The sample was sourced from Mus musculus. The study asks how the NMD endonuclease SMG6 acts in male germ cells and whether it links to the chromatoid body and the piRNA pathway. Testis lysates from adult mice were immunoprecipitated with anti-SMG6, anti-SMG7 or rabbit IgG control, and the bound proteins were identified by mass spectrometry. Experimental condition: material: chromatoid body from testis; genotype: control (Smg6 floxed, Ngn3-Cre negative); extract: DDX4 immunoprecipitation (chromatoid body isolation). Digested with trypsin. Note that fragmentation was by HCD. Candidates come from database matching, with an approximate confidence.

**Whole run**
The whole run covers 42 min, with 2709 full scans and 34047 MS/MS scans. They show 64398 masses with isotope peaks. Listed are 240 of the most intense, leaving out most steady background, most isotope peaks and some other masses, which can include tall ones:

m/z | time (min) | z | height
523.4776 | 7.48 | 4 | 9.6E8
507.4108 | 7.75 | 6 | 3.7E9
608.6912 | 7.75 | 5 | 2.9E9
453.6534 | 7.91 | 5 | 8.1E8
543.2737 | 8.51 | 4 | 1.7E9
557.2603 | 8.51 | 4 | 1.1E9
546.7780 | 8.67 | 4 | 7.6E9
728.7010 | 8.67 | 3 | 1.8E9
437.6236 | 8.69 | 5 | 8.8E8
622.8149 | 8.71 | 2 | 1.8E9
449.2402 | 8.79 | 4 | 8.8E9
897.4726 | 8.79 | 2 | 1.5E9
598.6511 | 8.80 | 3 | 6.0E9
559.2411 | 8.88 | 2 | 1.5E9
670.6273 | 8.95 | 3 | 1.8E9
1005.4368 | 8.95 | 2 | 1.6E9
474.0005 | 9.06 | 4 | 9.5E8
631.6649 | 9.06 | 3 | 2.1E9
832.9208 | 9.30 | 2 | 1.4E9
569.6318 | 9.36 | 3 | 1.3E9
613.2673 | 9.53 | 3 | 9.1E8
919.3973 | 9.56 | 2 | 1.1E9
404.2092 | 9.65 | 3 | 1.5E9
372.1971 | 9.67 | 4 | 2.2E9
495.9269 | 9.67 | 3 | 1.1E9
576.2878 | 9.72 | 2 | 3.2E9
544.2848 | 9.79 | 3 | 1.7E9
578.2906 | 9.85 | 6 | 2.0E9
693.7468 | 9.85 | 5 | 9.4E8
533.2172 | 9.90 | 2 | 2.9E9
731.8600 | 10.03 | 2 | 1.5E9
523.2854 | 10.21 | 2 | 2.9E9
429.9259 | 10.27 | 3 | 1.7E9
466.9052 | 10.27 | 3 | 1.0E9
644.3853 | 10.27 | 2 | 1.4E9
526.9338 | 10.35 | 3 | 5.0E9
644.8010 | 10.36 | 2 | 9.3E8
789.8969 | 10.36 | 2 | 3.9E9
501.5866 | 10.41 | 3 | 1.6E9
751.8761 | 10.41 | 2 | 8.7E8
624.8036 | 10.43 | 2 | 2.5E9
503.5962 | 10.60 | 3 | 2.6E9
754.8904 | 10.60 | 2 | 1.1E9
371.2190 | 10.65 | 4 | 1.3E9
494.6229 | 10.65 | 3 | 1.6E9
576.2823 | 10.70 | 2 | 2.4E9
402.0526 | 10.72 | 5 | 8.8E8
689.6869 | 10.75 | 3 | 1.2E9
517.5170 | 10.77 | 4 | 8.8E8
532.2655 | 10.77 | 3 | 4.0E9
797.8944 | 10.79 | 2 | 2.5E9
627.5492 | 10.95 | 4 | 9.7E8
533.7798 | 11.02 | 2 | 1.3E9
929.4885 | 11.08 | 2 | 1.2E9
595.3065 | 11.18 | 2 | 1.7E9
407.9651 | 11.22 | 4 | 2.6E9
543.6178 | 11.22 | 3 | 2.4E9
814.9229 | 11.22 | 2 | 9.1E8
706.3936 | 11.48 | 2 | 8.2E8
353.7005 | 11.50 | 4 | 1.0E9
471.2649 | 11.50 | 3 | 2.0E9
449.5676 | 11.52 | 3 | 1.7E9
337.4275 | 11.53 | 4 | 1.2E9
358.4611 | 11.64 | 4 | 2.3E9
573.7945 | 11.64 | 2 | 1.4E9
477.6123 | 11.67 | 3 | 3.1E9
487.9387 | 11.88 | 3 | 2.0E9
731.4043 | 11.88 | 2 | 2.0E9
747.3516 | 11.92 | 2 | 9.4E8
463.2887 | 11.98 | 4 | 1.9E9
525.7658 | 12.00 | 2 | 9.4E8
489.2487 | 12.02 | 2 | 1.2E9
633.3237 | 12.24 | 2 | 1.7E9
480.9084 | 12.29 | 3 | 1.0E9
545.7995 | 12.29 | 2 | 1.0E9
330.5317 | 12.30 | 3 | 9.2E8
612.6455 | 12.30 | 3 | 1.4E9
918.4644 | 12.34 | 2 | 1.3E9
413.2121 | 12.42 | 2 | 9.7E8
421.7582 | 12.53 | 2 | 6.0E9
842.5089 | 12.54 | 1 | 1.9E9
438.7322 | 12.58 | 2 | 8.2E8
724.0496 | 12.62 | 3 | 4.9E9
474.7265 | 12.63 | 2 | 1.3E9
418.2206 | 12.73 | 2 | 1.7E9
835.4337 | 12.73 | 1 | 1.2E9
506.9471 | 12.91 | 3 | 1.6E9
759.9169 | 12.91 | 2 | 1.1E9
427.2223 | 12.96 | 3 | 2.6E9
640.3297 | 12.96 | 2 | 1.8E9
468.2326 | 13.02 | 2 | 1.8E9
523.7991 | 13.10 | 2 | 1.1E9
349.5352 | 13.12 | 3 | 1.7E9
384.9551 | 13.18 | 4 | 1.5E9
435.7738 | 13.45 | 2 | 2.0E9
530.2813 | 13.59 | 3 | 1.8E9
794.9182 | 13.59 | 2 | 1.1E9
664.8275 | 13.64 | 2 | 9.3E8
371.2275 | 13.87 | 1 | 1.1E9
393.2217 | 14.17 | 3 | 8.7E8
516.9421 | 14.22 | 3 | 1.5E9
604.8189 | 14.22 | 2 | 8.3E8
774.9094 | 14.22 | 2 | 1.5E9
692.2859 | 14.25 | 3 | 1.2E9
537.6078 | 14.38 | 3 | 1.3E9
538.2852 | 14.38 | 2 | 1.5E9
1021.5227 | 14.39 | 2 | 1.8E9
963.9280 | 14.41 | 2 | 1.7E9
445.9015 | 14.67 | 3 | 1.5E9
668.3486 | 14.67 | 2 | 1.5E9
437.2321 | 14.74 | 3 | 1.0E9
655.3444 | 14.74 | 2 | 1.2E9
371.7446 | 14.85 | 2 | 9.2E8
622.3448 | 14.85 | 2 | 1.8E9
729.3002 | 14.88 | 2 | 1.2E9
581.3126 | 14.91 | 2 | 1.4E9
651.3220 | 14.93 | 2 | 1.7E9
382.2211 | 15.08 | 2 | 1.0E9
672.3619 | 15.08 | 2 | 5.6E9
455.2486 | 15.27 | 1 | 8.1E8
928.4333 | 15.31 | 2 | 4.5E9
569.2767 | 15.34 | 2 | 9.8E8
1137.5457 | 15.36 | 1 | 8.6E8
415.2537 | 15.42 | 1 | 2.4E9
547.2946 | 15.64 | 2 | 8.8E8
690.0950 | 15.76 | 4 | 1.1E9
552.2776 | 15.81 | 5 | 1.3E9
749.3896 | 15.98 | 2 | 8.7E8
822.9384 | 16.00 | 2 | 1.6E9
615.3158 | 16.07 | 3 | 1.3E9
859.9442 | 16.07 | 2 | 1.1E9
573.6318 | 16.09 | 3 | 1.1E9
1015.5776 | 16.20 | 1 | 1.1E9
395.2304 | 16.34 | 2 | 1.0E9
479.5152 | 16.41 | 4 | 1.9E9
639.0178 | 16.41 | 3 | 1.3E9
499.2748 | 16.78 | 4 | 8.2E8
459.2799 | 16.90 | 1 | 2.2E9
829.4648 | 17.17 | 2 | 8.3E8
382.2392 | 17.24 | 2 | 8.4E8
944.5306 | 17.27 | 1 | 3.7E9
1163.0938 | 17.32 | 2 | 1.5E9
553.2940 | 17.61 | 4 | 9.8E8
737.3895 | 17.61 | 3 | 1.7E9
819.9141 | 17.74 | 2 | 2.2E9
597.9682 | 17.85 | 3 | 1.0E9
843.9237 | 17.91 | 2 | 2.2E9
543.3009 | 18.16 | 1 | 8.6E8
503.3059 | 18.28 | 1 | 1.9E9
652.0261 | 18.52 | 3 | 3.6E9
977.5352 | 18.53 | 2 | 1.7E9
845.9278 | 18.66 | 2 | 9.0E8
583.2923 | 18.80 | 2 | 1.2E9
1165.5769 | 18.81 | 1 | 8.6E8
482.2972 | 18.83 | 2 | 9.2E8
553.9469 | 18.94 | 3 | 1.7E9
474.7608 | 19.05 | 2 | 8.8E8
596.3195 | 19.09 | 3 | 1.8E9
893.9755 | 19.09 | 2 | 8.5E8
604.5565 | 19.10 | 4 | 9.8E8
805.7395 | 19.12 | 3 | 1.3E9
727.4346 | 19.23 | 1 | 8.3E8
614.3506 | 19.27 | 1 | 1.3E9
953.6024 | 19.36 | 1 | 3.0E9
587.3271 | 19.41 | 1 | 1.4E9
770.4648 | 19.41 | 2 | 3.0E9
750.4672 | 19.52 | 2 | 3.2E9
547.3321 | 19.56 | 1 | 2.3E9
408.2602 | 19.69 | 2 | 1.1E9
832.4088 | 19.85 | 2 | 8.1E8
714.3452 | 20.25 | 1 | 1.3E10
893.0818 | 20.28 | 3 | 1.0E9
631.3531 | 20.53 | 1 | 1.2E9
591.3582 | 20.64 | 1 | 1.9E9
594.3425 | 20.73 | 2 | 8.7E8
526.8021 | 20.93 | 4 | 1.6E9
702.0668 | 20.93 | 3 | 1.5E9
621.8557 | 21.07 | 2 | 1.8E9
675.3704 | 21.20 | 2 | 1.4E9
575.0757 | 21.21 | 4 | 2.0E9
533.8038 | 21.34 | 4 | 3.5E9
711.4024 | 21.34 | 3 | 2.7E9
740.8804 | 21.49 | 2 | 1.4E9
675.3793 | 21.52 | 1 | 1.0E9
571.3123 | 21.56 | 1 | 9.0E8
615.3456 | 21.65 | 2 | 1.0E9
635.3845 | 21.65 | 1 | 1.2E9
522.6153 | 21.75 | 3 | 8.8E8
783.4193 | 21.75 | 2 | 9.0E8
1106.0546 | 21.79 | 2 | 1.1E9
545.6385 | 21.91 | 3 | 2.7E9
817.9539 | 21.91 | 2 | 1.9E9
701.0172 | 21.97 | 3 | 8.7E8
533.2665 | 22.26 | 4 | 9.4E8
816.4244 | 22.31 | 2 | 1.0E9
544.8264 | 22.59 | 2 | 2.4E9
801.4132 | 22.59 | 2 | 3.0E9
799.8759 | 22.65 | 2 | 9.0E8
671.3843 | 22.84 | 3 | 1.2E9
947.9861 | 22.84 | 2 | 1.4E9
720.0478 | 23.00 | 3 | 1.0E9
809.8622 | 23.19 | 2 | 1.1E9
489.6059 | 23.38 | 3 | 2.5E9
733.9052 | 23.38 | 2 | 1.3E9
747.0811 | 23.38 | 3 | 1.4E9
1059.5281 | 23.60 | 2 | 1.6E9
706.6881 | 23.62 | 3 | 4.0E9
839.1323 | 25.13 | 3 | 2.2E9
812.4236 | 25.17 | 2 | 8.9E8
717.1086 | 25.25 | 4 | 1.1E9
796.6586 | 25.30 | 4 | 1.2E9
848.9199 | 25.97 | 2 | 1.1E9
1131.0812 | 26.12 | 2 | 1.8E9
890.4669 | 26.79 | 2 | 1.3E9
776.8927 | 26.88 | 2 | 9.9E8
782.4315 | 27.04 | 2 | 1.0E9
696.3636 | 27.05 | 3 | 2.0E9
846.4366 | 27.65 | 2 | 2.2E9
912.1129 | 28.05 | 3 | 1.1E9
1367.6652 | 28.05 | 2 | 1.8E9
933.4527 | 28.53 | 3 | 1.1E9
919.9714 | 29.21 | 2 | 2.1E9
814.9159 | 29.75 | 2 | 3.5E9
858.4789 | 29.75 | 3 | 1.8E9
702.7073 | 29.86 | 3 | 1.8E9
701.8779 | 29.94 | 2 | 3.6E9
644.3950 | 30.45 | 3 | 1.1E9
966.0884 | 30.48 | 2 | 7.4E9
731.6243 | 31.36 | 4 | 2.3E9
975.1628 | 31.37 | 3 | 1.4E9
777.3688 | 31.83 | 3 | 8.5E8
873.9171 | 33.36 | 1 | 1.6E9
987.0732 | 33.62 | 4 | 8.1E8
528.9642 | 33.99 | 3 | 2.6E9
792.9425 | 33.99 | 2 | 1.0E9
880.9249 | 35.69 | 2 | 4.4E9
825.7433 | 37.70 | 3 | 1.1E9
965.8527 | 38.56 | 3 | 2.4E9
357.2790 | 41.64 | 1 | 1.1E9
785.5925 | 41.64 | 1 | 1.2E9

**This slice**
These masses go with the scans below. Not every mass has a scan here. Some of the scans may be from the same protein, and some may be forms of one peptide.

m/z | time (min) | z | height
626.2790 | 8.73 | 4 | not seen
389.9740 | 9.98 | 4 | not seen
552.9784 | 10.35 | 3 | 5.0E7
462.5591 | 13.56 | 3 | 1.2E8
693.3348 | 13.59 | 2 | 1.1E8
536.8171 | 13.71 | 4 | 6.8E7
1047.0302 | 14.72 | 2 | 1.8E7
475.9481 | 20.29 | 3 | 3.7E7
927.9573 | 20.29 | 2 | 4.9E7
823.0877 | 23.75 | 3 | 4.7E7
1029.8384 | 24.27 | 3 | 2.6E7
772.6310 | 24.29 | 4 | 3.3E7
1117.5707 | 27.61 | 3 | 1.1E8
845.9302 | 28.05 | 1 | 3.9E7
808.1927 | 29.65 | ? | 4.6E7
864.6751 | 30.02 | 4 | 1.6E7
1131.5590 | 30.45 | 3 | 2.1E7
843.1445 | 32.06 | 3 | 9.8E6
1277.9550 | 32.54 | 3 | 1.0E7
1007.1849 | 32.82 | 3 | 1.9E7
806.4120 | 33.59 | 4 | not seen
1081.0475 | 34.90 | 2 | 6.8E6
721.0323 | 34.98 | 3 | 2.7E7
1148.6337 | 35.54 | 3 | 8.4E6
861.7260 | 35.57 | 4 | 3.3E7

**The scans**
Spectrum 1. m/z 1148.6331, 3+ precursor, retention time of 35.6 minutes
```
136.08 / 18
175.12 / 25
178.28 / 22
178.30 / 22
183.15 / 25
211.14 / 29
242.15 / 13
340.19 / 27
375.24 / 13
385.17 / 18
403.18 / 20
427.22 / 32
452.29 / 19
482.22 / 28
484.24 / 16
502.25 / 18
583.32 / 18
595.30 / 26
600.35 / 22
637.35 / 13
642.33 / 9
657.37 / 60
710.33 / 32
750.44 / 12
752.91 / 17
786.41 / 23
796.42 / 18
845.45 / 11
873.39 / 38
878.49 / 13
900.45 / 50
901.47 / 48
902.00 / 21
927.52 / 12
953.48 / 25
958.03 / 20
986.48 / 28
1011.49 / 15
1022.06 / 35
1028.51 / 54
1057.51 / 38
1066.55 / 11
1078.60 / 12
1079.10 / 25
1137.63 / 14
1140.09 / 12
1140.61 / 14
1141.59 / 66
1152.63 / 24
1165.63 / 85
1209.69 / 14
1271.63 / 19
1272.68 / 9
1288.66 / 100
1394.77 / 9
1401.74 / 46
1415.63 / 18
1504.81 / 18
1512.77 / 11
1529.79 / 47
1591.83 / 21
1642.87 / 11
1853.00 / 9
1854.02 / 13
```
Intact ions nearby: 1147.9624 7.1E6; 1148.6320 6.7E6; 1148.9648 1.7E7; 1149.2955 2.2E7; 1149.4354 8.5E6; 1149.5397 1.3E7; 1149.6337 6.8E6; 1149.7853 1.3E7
Peak labels: [(175.12, "y1+"), (375.24, "y3+"), (600.35, "y5+"), (657.37, "y6+"), (786.41, "y7+"), (900.45, "y8+"), (1028.51, "y9+"), (1141.59, "y10+"), (1288.66, "y11+"), (1401.74, "y12+"), (1529.79, "y13+"), (1642.87, "y14+"), (878.49, "y15++"), (642.33, "b6+"), (953.48, "b9+"), (1066.55, "b10+"), (1165.63, "b11+"), (583.32, "b11++"), (1504.81, "b14+"), (752.91, "b14++"), (1591.83, "b15+"), (796.42, "b15++"), (958.03, "b18++"), (1022.06, "b19++"), (1078.60, "b20++"), (1011.49, "y9-NH3+"), (1271.63, "y11-NH3+"), (1512.77, "y13-NH3+"), (1137.63, "a11+"), (183.15, "PL-CO internal"), (211.14, "PL internal"), (242.15, "IQ internal"), (340.19, "PLE internal"), (427.22, "PLES internal"), (452.29, "PLIQ internal"), (637.35, "PLESPL internal"), (1079.10, "b20++ 13C")]
What it could be:
1. NADGKRPVDLVPLESPLIQIFLQNEGPQSLR | 90%

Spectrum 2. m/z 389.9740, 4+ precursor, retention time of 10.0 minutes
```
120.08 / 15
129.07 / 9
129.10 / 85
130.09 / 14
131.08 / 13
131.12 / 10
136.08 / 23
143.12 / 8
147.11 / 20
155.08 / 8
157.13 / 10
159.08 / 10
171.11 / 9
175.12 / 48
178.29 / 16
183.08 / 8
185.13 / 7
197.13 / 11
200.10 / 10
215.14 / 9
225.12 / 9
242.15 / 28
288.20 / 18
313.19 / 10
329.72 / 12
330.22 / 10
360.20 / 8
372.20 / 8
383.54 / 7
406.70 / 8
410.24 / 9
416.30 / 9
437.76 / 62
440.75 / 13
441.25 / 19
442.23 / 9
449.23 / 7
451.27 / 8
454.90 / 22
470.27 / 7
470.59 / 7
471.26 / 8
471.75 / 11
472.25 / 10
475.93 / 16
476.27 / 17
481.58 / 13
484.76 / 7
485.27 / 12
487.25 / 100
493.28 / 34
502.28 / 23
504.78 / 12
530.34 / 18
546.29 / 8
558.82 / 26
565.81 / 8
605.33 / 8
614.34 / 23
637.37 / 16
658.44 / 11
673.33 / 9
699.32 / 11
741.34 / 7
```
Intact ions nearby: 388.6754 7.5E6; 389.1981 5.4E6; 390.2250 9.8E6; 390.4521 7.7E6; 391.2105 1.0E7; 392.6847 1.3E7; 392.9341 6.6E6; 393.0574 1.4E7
Peak labels: [(175.12, "y1+"), (288.20, "y2+"), (416.30, "y3+"), (530.34, "y4+"), (658.44, "y5+"), (329.72, "y5++"), (437.76, "y7++"), (502.28, "y8++"), (558.82, "y9++"), (242.15, "b2+"), (313.19, "b3+"), (441.25, "b4+"), (493.28, "y8-H2O++"), (614.34, "y10-NH3++"), (225.12, "b2-NH3+")]
What it could be:
1. LQAQLESEKNKLR | 99%

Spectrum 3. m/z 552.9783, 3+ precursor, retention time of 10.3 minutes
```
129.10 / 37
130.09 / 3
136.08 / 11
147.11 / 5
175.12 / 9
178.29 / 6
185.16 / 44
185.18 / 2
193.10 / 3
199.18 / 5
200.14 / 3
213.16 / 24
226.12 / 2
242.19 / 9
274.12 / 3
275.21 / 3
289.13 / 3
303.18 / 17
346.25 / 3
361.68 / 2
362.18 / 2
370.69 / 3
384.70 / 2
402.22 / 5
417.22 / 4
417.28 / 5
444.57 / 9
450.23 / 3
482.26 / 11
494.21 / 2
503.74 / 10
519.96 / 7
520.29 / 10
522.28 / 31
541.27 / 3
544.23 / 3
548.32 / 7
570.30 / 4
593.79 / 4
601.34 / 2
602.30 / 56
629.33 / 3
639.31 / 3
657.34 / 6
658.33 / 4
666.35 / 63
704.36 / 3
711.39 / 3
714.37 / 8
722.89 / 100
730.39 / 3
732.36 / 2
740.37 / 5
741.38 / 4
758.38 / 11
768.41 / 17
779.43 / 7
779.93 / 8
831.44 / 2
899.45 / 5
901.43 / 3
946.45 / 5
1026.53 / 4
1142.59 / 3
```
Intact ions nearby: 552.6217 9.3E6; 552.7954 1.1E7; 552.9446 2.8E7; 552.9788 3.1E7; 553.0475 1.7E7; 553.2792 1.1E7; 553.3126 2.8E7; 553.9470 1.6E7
Peak labels: [(175.12, "y1+"), (303.18, "y2+"), (522.28, "y9++"), (602.30, "y10++"), (666.35, "y11++"), (444.57, "y11+++"), (722.89, "y12++"), (482.26, "y12+++"), (779.43, "y13++"), (519.96, "y13+++"), (213.16, "b2+"), (1026.53, "y9-NH3+"), (593.79, "y10-NH3++"), (657.34, "y11-H2O++"), (714.37, "y12-NH3++"), (185.16, "a2+"), (242.19, "IK internal"), (289.13, "KC(cam) internal"), (402.22, "IKC(cam) internal"), (520.29, "y13+++ 13C"), (779.93, "y13++ 13C")]
What it could be:
1. VIIKC(cam)PTSGRLEQR | 99%

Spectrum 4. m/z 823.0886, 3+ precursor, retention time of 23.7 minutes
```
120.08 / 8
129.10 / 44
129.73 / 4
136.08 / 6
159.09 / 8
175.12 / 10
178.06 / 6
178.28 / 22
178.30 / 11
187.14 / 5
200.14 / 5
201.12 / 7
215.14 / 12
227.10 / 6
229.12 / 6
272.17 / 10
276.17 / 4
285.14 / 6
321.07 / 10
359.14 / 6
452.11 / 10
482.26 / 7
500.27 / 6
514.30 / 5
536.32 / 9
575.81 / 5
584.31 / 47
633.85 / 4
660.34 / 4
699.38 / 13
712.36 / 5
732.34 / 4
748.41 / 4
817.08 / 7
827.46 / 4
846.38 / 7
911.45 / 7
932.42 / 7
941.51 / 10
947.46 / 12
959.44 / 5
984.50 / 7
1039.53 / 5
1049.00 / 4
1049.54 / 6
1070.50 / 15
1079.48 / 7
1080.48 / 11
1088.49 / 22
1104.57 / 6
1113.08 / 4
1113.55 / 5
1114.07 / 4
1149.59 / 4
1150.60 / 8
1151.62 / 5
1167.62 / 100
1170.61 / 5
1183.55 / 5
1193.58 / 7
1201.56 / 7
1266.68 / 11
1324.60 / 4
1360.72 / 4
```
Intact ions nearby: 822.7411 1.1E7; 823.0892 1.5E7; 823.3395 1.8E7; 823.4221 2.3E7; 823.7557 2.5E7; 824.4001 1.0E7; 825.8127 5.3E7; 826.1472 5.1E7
Peak labels: [(175.12, "y1+"), (276.17, "y2+"), (536.32, "y4+"), (699.38, "y5+"), (827.46, "y6+"), (941.51, "y7+"), (1167.62, "y9+"), (584.31, "y9++"), (1266.68, "y10+"), (633.85, "y10++"), (984.50, "y16++"), (1049.00, "y17++"), (1113.08, "y18++"), (500.27, "b4+"), (1088.49, "b9+"), (1201.56, "b10+"), (1149.59, "y9-H2O+"), (1150.60, "y9-NH3+"), (575.81, "y9-NH3++"), (482.26, "b4-H2O+"), (712.36, "b6-H2O+"), (1183.55, "b10-H2O+"), (215.14, "a2+"), (817.08, "prec-H2O+++"), (201.12, "DI-CO internal"), (227.10, "PE internal"), (229.12, "DI internal"), (359.14, "GWD internal"), (120.08, "imm(F)"), (136.08, "imm(Y)"), (159.09, "imm(W)")]
What it could be:
1. ELKETEGWDIVPENKYFLTR | 99%

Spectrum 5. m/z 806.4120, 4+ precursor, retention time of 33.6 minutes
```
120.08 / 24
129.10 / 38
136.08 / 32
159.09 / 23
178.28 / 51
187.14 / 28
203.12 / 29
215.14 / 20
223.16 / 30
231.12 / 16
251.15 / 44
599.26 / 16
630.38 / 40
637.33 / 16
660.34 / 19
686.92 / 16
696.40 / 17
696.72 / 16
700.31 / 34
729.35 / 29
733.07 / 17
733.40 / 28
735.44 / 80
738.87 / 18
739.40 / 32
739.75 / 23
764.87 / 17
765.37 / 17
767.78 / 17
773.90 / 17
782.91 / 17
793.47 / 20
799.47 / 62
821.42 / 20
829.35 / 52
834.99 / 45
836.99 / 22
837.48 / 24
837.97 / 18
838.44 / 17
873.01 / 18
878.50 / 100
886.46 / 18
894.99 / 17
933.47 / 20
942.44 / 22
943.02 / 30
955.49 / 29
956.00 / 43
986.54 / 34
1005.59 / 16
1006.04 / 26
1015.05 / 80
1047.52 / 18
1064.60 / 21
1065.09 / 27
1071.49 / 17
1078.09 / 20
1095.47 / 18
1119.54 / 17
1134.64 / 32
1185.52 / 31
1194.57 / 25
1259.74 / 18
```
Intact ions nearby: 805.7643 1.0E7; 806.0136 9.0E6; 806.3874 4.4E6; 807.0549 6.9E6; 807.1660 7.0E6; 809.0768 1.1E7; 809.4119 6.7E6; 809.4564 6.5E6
Peak labels: [(735.44, "y13++"), (799.47, "y14++"), (834.99, "y15++"), (878.50, "y16++"), (943.02, "y17++"), (986.54, "y18++"), (1015.05, "y19++"), (1064.60, "y20++"), (231.12, "b2+"), (1095.47, "b9+"), (1006.04, "y19-H2O++"), (203.12, "a2+"), (136.08, "imm(Y)")]
What it could be:
1. MVTLYDNEEVGSESAQGAQSLLTELILRR | 90%

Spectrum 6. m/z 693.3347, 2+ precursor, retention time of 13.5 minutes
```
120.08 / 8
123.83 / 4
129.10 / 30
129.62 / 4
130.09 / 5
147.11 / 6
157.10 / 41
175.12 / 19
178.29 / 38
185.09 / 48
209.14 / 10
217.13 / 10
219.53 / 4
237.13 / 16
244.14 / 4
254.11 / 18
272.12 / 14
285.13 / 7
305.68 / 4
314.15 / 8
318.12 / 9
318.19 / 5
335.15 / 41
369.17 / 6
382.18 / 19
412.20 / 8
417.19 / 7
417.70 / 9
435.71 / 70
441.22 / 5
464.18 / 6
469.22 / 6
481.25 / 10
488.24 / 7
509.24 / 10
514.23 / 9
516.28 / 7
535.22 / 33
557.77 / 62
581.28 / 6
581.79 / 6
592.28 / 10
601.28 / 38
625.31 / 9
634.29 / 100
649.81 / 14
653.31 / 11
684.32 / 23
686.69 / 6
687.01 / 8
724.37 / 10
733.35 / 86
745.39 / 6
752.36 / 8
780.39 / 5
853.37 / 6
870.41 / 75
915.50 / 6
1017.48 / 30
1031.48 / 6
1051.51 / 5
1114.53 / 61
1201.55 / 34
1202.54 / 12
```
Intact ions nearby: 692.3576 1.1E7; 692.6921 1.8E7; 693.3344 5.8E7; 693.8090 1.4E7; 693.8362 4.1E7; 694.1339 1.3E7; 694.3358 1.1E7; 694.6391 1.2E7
Peak labels: [(175.12, "y1+"), (335.15, "y2+"), (464.18, "y3+"), (535.22, "y4+"), (634.29, "y5+"), (733.35, "y6+"), (870.41, "y7+"), (435.71, "y7++"), (1017.48, "y8+"), (509.24, "y8++"), (1114.53, "y9+"), (557.77, "y9++"), (1201.55, "y10+"), (601.28, "y10++"), (649.81, "y11++"), (185.09, "b2+"), (272.12, "b3+"), (369.17, "b4+"), (653.31, "b6+"), (752.36, "b7+"), (1051.51, "b10+"), (318.12, "y2-NH3+"), (592.28, "y10-H2O++"), (254.11, "b3-H2O+"), (157.10, "a2+"), (724.37, "a7+"), (684.32, "prec-H2O++"), (209.14, "HV-CO internal"), (237.13, "HV internal"), (382.18, "PFH internal"), (120.08, "imm(F)")]
What it could be:
1. SPSPFHVVAEC(cam)R | 99%

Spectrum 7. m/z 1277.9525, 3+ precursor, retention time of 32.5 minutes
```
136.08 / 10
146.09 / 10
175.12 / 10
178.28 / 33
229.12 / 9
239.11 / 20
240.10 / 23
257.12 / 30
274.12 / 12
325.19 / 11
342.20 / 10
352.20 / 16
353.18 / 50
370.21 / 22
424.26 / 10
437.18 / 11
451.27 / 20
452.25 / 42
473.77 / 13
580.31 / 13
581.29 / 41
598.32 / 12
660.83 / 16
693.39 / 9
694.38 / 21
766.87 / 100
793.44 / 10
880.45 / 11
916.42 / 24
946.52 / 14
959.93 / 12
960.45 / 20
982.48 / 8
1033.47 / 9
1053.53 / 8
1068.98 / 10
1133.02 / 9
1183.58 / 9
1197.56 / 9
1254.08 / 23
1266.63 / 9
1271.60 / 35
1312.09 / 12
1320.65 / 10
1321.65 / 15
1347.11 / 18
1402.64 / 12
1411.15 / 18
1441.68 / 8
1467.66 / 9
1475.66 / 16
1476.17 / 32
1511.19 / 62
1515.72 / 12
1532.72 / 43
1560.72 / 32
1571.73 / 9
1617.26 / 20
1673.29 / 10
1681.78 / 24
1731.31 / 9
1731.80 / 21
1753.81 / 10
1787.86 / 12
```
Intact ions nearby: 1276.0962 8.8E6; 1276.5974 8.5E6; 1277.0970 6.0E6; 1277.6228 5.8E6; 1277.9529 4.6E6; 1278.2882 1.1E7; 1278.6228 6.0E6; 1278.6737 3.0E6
Peak labels: [(175.12, "y1+"), (946.52, "y7+"), (473.77, "y7++"), (1320.65, "y10+"), (660.83, "y10++"), (1532.72, "y12+"), (766.87, "y12++"), (916.42, "y15++"), (1033.47, "y17++"), (1068.98, "y18++"), (1133.02, "y19++"), (1254.08, "y21++"), (1347.11, "y23++"), (1411.15, "y24++"), (1475.66, "y25++"), (1511.19, "y26++"), (1560.72, "y27++"), (1617.26, "y28++"), (1681.78, "y29++"), (1731.31, "y30++"), (1787.86, "y31++"), (257.12, "b2+"), (370.21, "b3+"), (598.32, "b5+"), (1515.72, "y12-NH3+"), (1402.64, "y24-NH3++"), (239.11, "b2-H2O+"), (240.10, "b2-NH3+"), (352.20, "b3-H2O+"), (353.18, "b3-NH3+"), (451.27, "b4-H2O+"), (452.25, "b4-NH3+"), (580.31, "b5-H2O+"), (581.29, "b5-NH3+"), (693.39, "b6-H2O+"), (694.38, "b6-NH3+"), (793.44, "b7-NH3+"), (1271.60, "prec-H2O+++"), (229.12, "VE internal"), (342.20, "LVE internal"), (1321.65, "y10+ 13C"), (1476.17, "y25++ 13C"), (1731.80, "y30++ 13C")]
What it could be:
1. QQLVELVAEQADLEQAFSPSDPDC(cam)VDRLLQC(cam)TR with an M+1 precursor | 99%

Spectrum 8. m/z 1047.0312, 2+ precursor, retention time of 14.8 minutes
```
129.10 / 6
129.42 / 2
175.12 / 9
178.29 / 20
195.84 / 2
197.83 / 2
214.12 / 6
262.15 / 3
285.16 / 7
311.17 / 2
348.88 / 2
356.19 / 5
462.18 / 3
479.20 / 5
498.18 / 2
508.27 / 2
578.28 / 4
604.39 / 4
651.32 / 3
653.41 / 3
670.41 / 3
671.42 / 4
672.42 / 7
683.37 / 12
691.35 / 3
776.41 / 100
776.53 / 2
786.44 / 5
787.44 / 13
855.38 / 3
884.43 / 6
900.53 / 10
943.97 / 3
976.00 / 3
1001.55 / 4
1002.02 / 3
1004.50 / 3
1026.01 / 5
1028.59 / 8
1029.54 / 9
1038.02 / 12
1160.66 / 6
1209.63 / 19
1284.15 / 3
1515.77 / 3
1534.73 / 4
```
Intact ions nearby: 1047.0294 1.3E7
Peak labels: [(175.12, "y1+"), (262.15, "y2+"), (479.20, "y4+"), (578.28, "y5+"), (691.35, "y6+"), (1209.63, "y12+"), (683.37, "y13++"), (776.41, "y15++"), (976.00, "y20++"), (214.12, "b3+"), (285.16, "b4+"), (356.19, "b5+"), (884.43, "b10+"), (1515.77, "b17+"), (462.18, "y4-NH3+"), (786.44, "y7-H2O+"), (1038.02, "prec-H2O++")]
What it could be:
1. AAAAAADGERPGPGPLLVGC(cam)SR | 99%

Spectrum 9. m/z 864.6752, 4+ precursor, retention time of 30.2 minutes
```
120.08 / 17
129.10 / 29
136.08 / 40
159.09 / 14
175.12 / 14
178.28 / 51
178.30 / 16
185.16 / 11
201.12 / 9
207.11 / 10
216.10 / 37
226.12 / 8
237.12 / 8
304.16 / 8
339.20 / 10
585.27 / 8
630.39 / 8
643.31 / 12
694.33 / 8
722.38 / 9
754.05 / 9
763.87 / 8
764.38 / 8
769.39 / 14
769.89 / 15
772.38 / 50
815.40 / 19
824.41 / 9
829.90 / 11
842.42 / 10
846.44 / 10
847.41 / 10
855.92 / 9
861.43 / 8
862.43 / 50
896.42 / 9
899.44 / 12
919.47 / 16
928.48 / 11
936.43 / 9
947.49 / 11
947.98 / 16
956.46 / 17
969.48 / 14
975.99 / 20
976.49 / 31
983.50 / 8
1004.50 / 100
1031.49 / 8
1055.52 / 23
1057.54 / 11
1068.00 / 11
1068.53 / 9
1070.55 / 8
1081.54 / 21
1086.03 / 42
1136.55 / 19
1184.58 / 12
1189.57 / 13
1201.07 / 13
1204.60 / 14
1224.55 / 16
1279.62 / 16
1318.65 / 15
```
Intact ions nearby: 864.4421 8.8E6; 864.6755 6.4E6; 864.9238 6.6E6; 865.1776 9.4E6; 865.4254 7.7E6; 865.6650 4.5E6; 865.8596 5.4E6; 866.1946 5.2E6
Peak labels: [(175.12, "y1+"), (630.39, "y6+"), (769.39, "y13++"), (862.43, "y14++"), (947.49, "y16++"), (975.99, "y17++"), (1004.50, "y18++"), (1086.03, "y19++"), (1136.55, "y20++"), (1201.07, "y21++"), (216.10, "b2+"), (899.44, "b8+"), (956.46, "b9+"), (1055.52, "b10+"), (1184.58, "b11+"), (643.31, "b12++"), (120.08, "imm(F)"), (136.08, "imm(Y)"), (159.09, "imm(W)"), (769.89, "y13++ 13C"), (947.98, "y16++ 13C"), (976.49, "y17++ 13C")]
What it could be:
1. SQVGYHQVGVETYGGGIWSTWFDRDLTLAGR | 90%

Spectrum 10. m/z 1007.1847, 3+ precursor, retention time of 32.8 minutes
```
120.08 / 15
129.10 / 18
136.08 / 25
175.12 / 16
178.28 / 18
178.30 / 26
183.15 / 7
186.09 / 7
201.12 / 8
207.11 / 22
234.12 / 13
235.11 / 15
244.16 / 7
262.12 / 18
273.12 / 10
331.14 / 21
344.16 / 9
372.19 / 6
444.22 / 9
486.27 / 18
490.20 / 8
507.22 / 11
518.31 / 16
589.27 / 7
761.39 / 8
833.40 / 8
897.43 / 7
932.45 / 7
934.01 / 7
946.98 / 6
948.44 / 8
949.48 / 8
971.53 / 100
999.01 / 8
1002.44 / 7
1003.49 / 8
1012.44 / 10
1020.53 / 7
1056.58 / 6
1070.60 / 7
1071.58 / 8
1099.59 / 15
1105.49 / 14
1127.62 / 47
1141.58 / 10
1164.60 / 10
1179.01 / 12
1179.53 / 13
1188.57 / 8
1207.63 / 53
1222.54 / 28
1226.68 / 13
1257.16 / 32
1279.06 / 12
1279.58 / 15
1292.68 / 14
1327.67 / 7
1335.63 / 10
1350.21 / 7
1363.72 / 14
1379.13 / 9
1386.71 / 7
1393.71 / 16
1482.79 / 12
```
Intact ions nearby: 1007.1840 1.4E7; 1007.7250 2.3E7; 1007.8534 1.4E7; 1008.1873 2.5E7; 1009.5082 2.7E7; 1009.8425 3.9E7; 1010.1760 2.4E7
Peak labels: [(175.12, "y1+"), (518.31, "y4+"), (761.39, "y6+"), (971.53, "y8+"), (486.27, "y8++"), (1070.60, "y9+"), (1127.62, "y10+"), (1226.68, "y11+"), (1482.79, "y14+"), (934.01, "y17++"), (1099.59, "y20++"), (1207.63, "y22++"), (1257.16, "y23++"), (1292.68, "y24++"), (235.11, "b2+"), (507.22, "b5+"), (833.40, "b16++"), (897.43, "b17++"), (946.98, "b18++"), (490.20, "b5-NH3+"), (589.27, "b6-NH3+"), (207.11, "a2+"), (186.09, "NA internal"), (273.12, "ASN internal"), (344.16, "ASNA internal"), (372.19, "SNAV internal"), (136.08, "imm(Y)")]
What it could be:
1. YASNAVSESMIREVAGQVGVPLQDLMVR | 99%

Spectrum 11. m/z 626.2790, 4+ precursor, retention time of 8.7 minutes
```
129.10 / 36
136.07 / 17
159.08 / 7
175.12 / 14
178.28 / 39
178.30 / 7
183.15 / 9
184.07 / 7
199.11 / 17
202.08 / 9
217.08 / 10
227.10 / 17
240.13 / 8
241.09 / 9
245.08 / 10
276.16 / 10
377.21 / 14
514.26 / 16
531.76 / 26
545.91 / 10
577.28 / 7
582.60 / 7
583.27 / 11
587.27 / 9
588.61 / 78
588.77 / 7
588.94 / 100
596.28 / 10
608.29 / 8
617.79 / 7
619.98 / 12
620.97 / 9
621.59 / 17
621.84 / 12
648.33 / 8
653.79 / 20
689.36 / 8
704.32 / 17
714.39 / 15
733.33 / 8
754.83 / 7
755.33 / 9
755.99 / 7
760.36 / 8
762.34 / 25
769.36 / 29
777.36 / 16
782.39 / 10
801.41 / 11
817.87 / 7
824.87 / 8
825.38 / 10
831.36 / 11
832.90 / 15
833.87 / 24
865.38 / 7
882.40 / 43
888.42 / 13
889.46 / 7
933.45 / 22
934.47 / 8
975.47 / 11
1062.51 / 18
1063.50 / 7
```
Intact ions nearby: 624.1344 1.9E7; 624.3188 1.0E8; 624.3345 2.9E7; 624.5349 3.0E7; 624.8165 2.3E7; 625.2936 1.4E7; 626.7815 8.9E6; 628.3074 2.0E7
Peak labels: [(175.12, "y1+"), (276.16, "y2+"), (377.21, "y3+"), (514.26, "y4+"), (714.39, "y6+"), (801.41, "y7+"), (975.47, "y9+"), (1062.51, "y10+"), (531.76, "y10++"), (596.28, "y11++"), (653.79, "y12++"), (704.32, "y13++"), (754.83, "y14++"), (202.08, "b3+"), (831.36, "b11+"), (587.27, "y11-H2O++"), (184.07, "b3-H2O+"), (241.09, "b4-H2O+"), (136.07, "imm(Y)"), (755.33, "y14++ 13C")]
What it could be:
1. GGSGGGSDKAGYTTDESSSSSLHTTR | 99%

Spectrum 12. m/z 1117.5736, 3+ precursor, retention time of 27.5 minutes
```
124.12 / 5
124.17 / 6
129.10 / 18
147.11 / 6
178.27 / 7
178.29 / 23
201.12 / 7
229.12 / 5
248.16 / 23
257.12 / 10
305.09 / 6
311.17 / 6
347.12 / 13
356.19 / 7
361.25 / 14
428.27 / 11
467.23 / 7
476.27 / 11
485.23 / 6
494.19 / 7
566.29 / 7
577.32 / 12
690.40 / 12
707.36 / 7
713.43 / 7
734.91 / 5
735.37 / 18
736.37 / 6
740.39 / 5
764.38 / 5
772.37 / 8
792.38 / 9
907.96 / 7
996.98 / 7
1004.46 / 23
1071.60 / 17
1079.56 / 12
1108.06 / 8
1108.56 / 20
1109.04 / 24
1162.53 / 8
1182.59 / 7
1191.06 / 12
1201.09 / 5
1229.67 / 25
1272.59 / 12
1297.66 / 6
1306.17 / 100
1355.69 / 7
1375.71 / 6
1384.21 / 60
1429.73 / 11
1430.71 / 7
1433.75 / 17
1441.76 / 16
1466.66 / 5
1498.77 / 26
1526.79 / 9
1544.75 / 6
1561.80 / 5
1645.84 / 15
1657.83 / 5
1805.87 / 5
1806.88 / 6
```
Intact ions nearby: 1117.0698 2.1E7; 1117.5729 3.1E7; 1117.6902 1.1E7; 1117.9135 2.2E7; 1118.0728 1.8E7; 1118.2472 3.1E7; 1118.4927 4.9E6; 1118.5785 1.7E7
Peak labels: [(713.43, "y7+"), (1429.73, "y14+"), (1544.75, "y15+"), (907.96, "y17++"), (1079.56, "y20++"), (1201.09, "y22++"), (1306.17, "y24++"), (1355.69, "y25++"), (1384.21, "y26++"), (1433.75, "y27++"), (1561.80, "y30++"), (229.12, "b2+"), (485.23, "b5+"), (740.39, "b8+"), (428.27, "y4-H2O+"), (764.38, "y15-NH3++"), (1297.66, "y24-NH3++"), (1375.71, "y26-NH3++"), (467.23, "b5-H2O+"), (566.29, "b6-H2O+"), (201.12, "a2+"), (257.12, "AGQ internal"), (356.19, "VAGQ internal")]
What it could be:
1. EVAGQVGVPLQDLMVRNDSPC(cam)GTTIGPILASR | 90%
Likely interfering peptide: KIWC(cam)FGPDGTGPNILTDITK (2+), giving y1+ 147.11, y2+ 248.16, y3+ 361.25, y4+ 476.27, y5+ 577.32, y6+ 690.40, b6+ 792.38, b8+ 1004.46, y10+ 1071.60, b10+ 1162.53, y12+ 1229.67, y14+ 1441.76, y15+ 1498.77, y16+ 1645.84, y17+ 1805.87

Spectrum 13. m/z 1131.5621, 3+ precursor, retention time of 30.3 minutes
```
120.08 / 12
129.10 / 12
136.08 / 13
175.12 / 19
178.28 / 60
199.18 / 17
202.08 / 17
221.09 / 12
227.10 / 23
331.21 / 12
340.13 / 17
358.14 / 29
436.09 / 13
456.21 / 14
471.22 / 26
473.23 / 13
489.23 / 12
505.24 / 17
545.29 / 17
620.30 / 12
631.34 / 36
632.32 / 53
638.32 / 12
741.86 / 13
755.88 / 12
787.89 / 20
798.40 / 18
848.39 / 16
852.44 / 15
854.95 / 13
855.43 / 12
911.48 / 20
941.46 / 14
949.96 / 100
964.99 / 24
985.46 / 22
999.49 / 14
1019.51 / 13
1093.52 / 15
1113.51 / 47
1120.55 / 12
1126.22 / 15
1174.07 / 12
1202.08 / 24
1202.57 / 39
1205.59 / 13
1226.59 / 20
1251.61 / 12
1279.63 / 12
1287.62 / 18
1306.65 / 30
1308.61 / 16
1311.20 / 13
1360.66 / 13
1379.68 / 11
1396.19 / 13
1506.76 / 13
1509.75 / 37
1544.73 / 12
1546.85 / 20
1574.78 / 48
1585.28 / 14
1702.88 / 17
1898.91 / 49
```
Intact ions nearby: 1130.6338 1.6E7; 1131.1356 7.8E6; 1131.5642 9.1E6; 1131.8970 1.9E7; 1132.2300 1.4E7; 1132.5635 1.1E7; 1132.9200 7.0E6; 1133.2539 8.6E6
Peak labels: [(175.12, "y1+"), (545.29, "y4+"), (632.32, "y5+"), (848.39, "y7+"), (985.46, "y8+"), (1113.51, "y10+"), (1226.59, "y11+"), (1898.91, "y18+"), (949.96, "y18++"), (999.49, "y19++"), (1202.08, "y23++"), (1251.61, "y24++"), (1360.66, "y26++"), (1396.19, "y27++"), (202.08, "b2+"), (489.23, "b5+"), (941.46, "y18-NH3++"), (358.14, "b4-H2O+"), (471.22, "b5-H2O+"), (1574.78, "b16-NH3+"), (1544.73, "b31-NH3++"), (120.08, "imm(F)"), (136.08, "imm(Y)"), (1202.57, "y23++ 13C")]
What it could be:
1. NSSSIIAFAVGGQYVPGNGFSLIGAHTDSPC(cam)LR | 90%

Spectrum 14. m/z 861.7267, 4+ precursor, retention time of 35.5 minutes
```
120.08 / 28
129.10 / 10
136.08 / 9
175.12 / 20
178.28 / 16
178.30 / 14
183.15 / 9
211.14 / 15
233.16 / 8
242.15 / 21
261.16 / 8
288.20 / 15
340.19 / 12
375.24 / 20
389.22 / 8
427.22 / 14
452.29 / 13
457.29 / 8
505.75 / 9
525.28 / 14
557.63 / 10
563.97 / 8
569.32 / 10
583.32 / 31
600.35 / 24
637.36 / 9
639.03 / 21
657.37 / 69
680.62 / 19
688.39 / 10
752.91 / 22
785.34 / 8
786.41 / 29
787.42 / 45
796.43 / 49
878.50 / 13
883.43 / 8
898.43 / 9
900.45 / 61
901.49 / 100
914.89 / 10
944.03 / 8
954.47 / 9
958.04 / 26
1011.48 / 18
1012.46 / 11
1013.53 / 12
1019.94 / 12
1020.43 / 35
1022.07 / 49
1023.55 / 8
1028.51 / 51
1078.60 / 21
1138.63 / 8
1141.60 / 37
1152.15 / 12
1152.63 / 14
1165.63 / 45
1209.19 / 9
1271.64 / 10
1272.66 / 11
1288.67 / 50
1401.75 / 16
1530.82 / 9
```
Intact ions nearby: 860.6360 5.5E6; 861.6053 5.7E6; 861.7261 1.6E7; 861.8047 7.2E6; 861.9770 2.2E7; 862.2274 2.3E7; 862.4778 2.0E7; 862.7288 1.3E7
The same neutral mass as scan 1, in a different charge state and at about the same time. Recurring here: that scan's y6+, y7+, y8+, y9+, y10+, y11+, y12+ and y15++.
Peak labels: [(175.12, "y1+"), (288.20, "y2+"), (375.24, "y3+"), (600.35, "y5+"), (657.37, "y6+"), (786.41, "y7+"), (900.45, "y8+"), (1028.51, "y9+"), (1141.60, "y10+"), (1288.67, "y11+"), (1401.75, "y12+"), (878.50, "y15++"), (1165.63, "b11+"), (583.32, "b11++"), (389.22, "b11+++"), (688.39, "b13++"), (752.91, "b14++"), (796.43, "b15++"), (901.49, "b17++"), (958.04, "b18++"), (639.03, "b18+++"), (1022.07, "b19++"), (1078.60, "b20++"), (1152.15, "b21++"), (883.43, "y8-NH3+"), (1011.48, "y9-NH3+"), (505.75, "y9-H2O++"), (1271.64, "y11-NH3+"), (787.42, "b15-H2O++"), (183.15, "PL-CO internal"), (211.14, "PL internal"), (233.16, "IF-CO internal"), (242.15, "IQ internal"), (261.16, "IF internal"), (340.19, "PLE internal"), (427.22, "PLES internal"), (452.29, "PLIQ internal"), (637.36, "PLESPL internal"), (120.08, "imm(F)")]
What it could be:
1. NADGKRPVDLVPLESPLIQIFLQNEGPQSLR | 90%

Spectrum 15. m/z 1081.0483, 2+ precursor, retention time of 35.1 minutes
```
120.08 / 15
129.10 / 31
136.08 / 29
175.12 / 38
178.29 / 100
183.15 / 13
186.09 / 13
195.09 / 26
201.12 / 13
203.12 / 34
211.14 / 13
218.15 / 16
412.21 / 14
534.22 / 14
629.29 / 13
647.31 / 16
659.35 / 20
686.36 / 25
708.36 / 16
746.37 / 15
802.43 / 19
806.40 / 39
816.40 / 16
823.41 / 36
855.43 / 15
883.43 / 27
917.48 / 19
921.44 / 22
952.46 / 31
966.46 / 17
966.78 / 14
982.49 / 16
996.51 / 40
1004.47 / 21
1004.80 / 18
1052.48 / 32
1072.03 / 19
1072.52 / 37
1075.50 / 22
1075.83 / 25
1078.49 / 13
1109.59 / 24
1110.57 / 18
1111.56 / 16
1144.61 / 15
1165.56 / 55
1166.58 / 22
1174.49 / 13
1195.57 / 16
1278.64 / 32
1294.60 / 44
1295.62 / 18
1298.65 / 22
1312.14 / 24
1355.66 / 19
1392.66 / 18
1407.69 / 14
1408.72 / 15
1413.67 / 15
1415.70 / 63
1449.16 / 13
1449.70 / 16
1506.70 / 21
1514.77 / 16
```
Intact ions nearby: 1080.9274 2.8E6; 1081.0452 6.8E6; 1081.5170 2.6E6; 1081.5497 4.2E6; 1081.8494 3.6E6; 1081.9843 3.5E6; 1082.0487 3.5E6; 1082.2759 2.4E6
Peak labels: [(218.15, "y2+"), (659.35, "y7+"), (806.40, "y8+"), (921.44, "y9+"), (1052.48, "y10+"), (1165.56, "y11+"), (1278.64, "y12+"), (1415.70, "y13+"), (708.36, "y13++"), (1514.77, "y14+"), (534.22, "b5+"), (647.31, "b6+"), (746.37, "b7+"), (883.43, "b8+"), (996.51, "b9+"), (1109.59, "b10+"), (1355.66, "b12+"), (129.10, "y1-H2O+"), (201.12, "y2-NH3+"), (629.29, "b6-H2O+"), (855.43, "a8+"), (1072.03, "prec-H2O++"), (1072.52, "prec-NH3++"), (120.08, "imm(F)")]
What it could be:
1. MSSVELVHLLMDFGANAQAK | 90%

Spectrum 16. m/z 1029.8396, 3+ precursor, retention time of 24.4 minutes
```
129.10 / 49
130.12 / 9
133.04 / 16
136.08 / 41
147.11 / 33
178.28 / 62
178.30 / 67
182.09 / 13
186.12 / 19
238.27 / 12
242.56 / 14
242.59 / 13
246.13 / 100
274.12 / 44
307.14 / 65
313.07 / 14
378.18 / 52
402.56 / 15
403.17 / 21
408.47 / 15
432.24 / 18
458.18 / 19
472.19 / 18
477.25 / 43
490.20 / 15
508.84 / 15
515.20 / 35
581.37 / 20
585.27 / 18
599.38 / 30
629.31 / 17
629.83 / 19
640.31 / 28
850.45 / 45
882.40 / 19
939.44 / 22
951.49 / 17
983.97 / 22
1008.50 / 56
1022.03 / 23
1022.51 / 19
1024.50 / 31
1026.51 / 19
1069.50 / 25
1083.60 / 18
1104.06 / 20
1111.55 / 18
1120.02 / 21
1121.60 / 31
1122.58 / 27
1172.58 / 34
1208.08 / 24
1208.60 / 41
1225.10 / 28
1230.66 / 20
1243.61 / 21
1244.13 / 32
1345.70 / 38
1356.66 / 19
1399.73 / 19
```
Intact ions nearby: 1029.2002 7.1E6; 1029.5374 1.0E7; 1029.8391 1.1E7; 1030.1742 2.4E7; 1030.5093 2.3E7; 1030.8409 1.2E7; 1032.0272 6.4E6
Peak labels: [(147.11, "y1+"), (307.14, "y2+"), (378.18, "y3+"), (477.25, "y4+"), (640.31, "y5+"), (850.45, "y7+"), (951.49, "y8+"), (1008.50, "y9+"), (1121.60, "y10+"), (629.83, "y11++"), (1345.70, "y12+"), (274.12, "b2+"), (403.17, "b3+"), (490.20, "b4+"), (882.40, "b8+"), (939.44, "b9+"), (983.97, "b18++"), (129.10, "y1-H2O+"), (472.19, "b4-H2O+"), (585.27, "b5-H2O+"), (133.04, "a1+"), (246.13, "a2+"), (136.08, "imm(Y)")]
What it could be:
1. C(cam)IESLAAHGANIDYNISHLGTPLYVAC(cam)K | 99%

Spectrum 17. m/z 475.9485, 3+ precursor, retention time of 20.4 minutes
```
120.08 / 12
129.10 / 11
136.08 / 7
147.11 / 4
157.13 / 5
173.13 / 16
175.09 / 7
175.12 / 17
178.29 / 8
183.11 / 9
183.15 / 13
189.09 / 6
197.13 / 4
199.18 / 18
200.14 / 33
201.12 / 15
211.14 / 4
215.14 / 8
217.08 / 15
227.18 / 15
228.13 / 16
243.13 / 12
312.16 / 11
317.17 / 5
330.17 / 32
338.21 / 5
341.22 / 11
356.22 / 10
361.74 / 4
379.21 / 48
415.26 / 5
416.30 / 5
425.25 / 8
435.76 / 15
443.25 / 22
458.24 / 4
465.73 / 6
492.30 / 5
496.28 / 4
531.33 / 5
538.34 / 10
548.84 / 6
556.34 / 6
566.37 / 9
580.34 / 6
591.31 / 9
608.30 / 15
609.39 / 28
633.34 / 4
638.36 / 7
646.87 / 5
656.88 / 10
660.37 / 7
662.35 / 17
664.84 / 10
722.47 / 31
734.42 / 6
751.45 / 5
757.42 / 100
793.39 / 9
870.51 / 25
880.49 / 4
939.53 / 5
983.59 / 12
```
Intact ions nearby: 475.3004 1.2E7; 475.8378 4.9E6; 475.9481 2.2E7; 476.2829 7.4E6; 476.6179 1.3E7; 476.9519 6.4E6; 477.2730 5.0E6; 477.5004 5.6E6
Peak labels: [(175.12, "y1+"), (416.30, "y3+"), (531.33, "y4+"), (660.37, "y5+"), (757.42, "y6+"), (379.21, "y6++"), (870.51, "y7+"), (435.76, "y7++"), (983.59, "y8+"), (492.30, "y8++"), (548.84, "y9++"), (656.88, "y11++"), (201.12, "b2+"), (330.17, "b3+"), (443.25, "b4+"), (556.34, "b5+"), (200.14, "y3-NH3++"), (183.11, "b2-H2O+"), (312.16, "b3-H2O+"), (173.13, "a2+"), (415.26, "a4+"), (183.15, "LP-CO internal"), (189.09, "SE-CO internal"), (199.18, "LL-CO internal"), (211.14, "LP internal"), (215.14, "EL-CO internal"), (217.08, "SE internal"), (227.18, "LL internal"), (243.13, "EL internal"), (338.21, "ELL-H2O internal"), (356.22, "ELL internal")]
What it could be:
1. ISELLLPEDLKR | 99%

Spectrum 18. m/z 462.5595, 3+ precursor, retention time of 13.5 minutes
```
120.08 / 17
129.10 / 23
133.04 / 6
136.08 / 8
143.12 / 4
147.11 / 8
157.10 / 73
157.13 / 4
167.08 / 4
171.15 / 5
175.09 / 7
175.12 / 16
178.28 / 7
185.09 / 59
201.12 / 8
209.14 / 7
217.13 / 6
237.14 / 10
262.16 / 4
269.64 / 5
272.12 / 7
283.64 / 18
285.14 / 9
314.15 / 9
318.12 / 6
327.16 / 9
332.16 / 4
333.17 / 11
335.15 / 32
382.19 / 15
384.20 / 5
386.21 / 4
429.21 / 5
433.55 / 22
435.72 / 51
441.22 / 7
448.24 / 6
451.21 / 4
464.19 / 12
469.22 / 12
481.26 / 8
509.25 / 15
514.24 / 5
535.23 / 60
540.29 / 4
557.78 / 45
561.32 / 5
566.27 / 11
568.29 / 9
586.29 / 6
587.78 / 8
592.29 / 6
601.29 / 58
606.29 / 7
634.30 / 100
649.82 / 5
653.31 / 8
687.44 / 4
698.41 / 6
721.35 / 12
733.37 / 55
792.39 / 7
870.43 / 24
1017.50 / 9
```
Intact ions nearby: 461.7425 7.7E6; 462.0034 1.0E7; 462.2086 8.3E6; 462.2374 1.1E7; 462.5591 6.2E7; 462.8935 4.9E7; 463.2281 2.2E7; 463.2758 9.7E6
Same neutral mass as scan 6, at another charge and at about the same time. Shared peaks include that scan's y6+, y7+, y7++, y8+, y8++, y9++, y10++ and y11++.
Peak labels: [(175.12, "y1+"), (335.15, "y2+"), (464.19, "y3+"), (535.23, "y4+"), (634.30, "y5+"), (733.37, "y6+"), (870.43, "y7+"), (435.72, "y7++"), (1017.50, "y8+"), (509.25, "y8++"), (557.78, "y9++"), (601.29, "y10++"), (649.82, "y11++"), (433.55, "y11+++"), (185.09, "b2+"), (272.12, "b3+"), (653.31, "b6+"), (327.16, "b6++"), (606.29, "b11++"), (318.12, "y2-NH3+"), (592.29, "y10-H2O++"), (167.08, "b2-H2O+"), (157.10, "a2+"), (209.14, "HV-CO internal"), (237.14, "HV internal"), (285.14, "FH internal"), (314.15, "SPF-H2O internal"), (332.16, "SPF internal"), (382.19, "PFH internal"), (384.20, "FHV internal"), (429.21, "PSPF internal"), (469.22, "SPFH internal"), (481.26, "PFHV internal"), (566.27, "PSPFH internal"), (120.08, "imm(F)"), (133.04, "imm(C(cam))")]
What it could be:
1. SPSPFHVVAEC(cam)R | 99%

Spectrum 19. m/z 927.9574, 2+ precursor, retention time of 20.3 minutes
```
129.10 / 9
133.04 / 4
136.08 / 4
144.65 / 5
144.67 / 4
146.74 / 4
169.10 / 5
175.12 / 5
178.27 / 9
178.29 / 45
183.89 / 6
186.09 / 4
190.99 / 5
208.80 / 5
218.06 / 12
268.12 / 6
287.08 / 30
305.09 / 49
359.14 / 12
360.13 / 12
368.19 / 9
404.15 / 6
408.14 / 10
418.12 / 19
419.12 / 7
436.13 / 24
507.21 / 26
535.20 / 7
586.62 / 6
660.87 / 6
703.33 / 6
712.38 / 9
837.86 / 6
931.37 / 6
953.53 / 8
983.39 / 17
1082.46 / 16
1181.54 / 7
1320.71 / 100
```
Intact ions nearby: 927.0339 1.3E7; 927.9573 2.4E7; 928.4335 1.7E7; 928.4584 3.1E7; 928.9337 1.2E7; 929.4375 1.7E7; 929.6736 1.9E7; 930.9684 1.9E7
Peak labels: [(712.38, "y6+"), (953.53, "y8+"), (1320.71, "y12+"), (660.87, "y12++"), (218.06, "b2+"), (305.09, "b3+"), (436.13, "b4+"), (535.20, "b5+"), (129.10, "y1-H2O+"), (287.08, "b3-H2O+"), (418.12, "b4-H2O+"), (133.04, "a1+"), (408.14, "a4+"), (507.21, "a5+"), (169.10, "PA internal"), (368.19, "PAAQ internal"), (136.08, "imm(Y)")]
What it could be:
1. C(cam)GSMVPAAQLQSTYTLK | 90%

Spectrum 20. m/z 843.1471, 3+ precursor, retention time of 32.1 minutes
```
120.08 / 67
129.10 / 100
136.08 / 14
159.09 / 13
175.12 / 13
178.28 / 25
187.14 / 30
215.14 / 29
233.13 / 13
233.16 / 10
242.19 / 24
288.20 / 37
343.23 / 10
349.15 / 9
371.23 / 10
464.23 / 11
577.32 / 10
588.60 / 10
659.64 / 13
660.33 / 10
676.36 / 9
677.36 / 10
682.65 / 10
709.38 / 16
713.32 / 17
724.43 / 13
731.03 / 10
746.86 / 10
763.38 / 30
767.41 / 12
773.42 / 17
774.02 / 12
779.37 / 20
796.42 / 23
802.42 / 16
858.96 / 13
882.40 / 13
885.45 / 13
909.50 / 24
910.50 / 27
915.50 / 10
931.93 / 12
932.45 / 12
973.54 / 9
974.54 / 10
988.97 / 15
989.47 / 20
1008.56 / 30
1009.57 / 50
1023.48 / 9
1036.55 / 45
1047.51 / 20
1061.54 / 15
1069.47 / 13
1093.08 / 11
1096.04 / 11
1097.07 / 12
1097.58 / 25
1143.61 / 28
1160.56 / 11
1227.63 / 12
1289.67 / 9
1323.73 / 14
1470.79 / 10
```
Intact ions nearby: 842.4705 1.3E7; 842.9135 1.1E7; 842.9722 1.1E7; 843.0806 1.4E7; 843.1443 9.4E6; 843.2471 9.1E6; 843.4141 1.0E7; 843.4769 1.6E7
Peak labels: [(464.23, "y4+"), (577.32, "y5+"), (1289.67, "y11+"), (709.38, "y12++"), (1036.55, "y18++"), (1093.08, "y19++"), (1143.61, "y20++"), (242.19, "b2+"), (343.23, "b3+"), (1009.57, "b9+"), (129.10, "y1-H2O+"), (915.50, "y8-NH3+"), (910.50, "b16-H2O++")]
What it could be:
1. LKTLPDEVLTKEVEELILTESK | 90%
Likely interfering peptide: TLFSNIVLSGGSTLFK (2+), giving b2+ 215.14, b6+ 676.36, y8+ 796.42, y9+ 909.50, y10+ 1008.56

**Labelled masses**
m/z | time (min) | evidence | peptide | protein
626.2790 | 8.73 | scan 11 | GGSGGGSDKAGYTTDESSSSSLHTTR | Fxr2
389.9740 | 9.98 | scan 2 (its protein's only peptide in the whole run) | LQAQLESEKNKLR | Tmf1 (rests on one peptide)
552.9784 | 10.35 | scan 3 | VIIKC(cam)PTSGRLEQR | Dnpep
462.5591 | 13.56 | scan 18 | SPSPFHVVAEC(cam)R | Dnpep
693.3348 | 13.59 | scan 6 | SPSPFHVVAEC(cam)R | Dnpep
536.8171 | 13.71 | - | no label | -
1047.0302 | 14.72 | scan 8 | AAAAAADGERPGPGPLLVGC(cam)SR | Fxr2
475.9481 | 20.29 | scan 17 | ISELLLPEDLKR | Asb9
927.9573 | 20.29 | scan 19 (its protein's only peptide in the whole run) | C(cam)GSMVPAAQLQSTYTLK | Tdrd6 (rests on one peptide)
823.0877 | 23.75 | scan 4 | ELKETEGWDIVPENKYFLTR | Dnpep
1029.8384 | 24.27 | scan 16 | C(cam)IESLAAHGANIDYNISHLGTPLYVAC(cam)K | Asb9
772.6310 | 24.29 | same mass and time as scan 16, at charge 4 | C(cam)IESLAAHGANIDYNISHLGTPLYVAC(cam)K | Asb9
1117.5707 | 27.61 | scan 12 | EVAGQVGVPLQDLMVRNDSPC(cam)GTTIGPILASR | Dnpep
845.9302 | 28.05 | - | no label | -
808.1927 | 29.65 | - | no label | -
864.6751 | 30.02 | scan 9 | SQVGYHQVGVETYGGGIWSTWFDRDLTLAGR | Dnpep
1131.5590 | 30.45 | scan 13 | NSSSIIAFAVGGQYVPGNGFSLIGAHTDSPC(cam)LR | Dnpep
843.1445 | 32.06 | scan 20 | LKTLPDEVLTKEVEELILTESK | Api5
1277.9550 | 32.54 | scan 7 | QQLVELVAEQADLEQAFSPSDPDC(cam)VDRLLQC(cam)TR with an M+1 precursor | Api5
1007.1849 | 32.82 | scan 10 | YASNAVSESMIREVAGQVGVPLQDLMVR | Dnpep
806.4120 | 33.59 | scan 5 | MVTLYDNEEVGSESAQGAQSLLTELILRR | Dnpep
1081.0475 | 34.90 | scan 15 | MSSVELVHLLMDFGANAQAK | Asb9
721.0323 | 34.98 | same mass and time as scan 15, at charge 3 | MSSVELVHLLMDFGANAQAK | Asb9
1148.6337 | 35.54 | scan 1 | NADGKRPVDLVPLESPLIQIFLQNEGPQSLR | Asb9
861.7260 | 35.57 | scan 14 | NADGKRPVDLVPLESPLIQIFLQNEGPQSLR | Asb9

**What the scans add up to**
- Scans 1, 14, 15, 16 and 17: 4 peptides of Ankyrin repeat and SOCS box protein 9 (Asb9, Q91ZT8). These scans cover residues 145-172, 205-255 and 274-285 of its 290 residues.
- Scans 3, 4, 5, 6, 9, 10, 12, 13 and 18: 8 peptides of Aspartyl aminopeptidase (Dnpep, Q9Z2W0). These scans cover residues 26-37, 47-99, 107-151, 292-320 and 379-422 of its 473 residues.
- Scans 7 and 20: 2 peptides of Apoptosis inhibitor 5 (Api5, O35841). These scans cover residues 159-180 and 211-243 of its 504 residues.
- Scans 8 and 11: 2 peptides of FMR1 autosomal homolog 2 (Fxr2, A0A991EKZ2). These scans cover residues 6-27 and 475-500 of its 749 residues.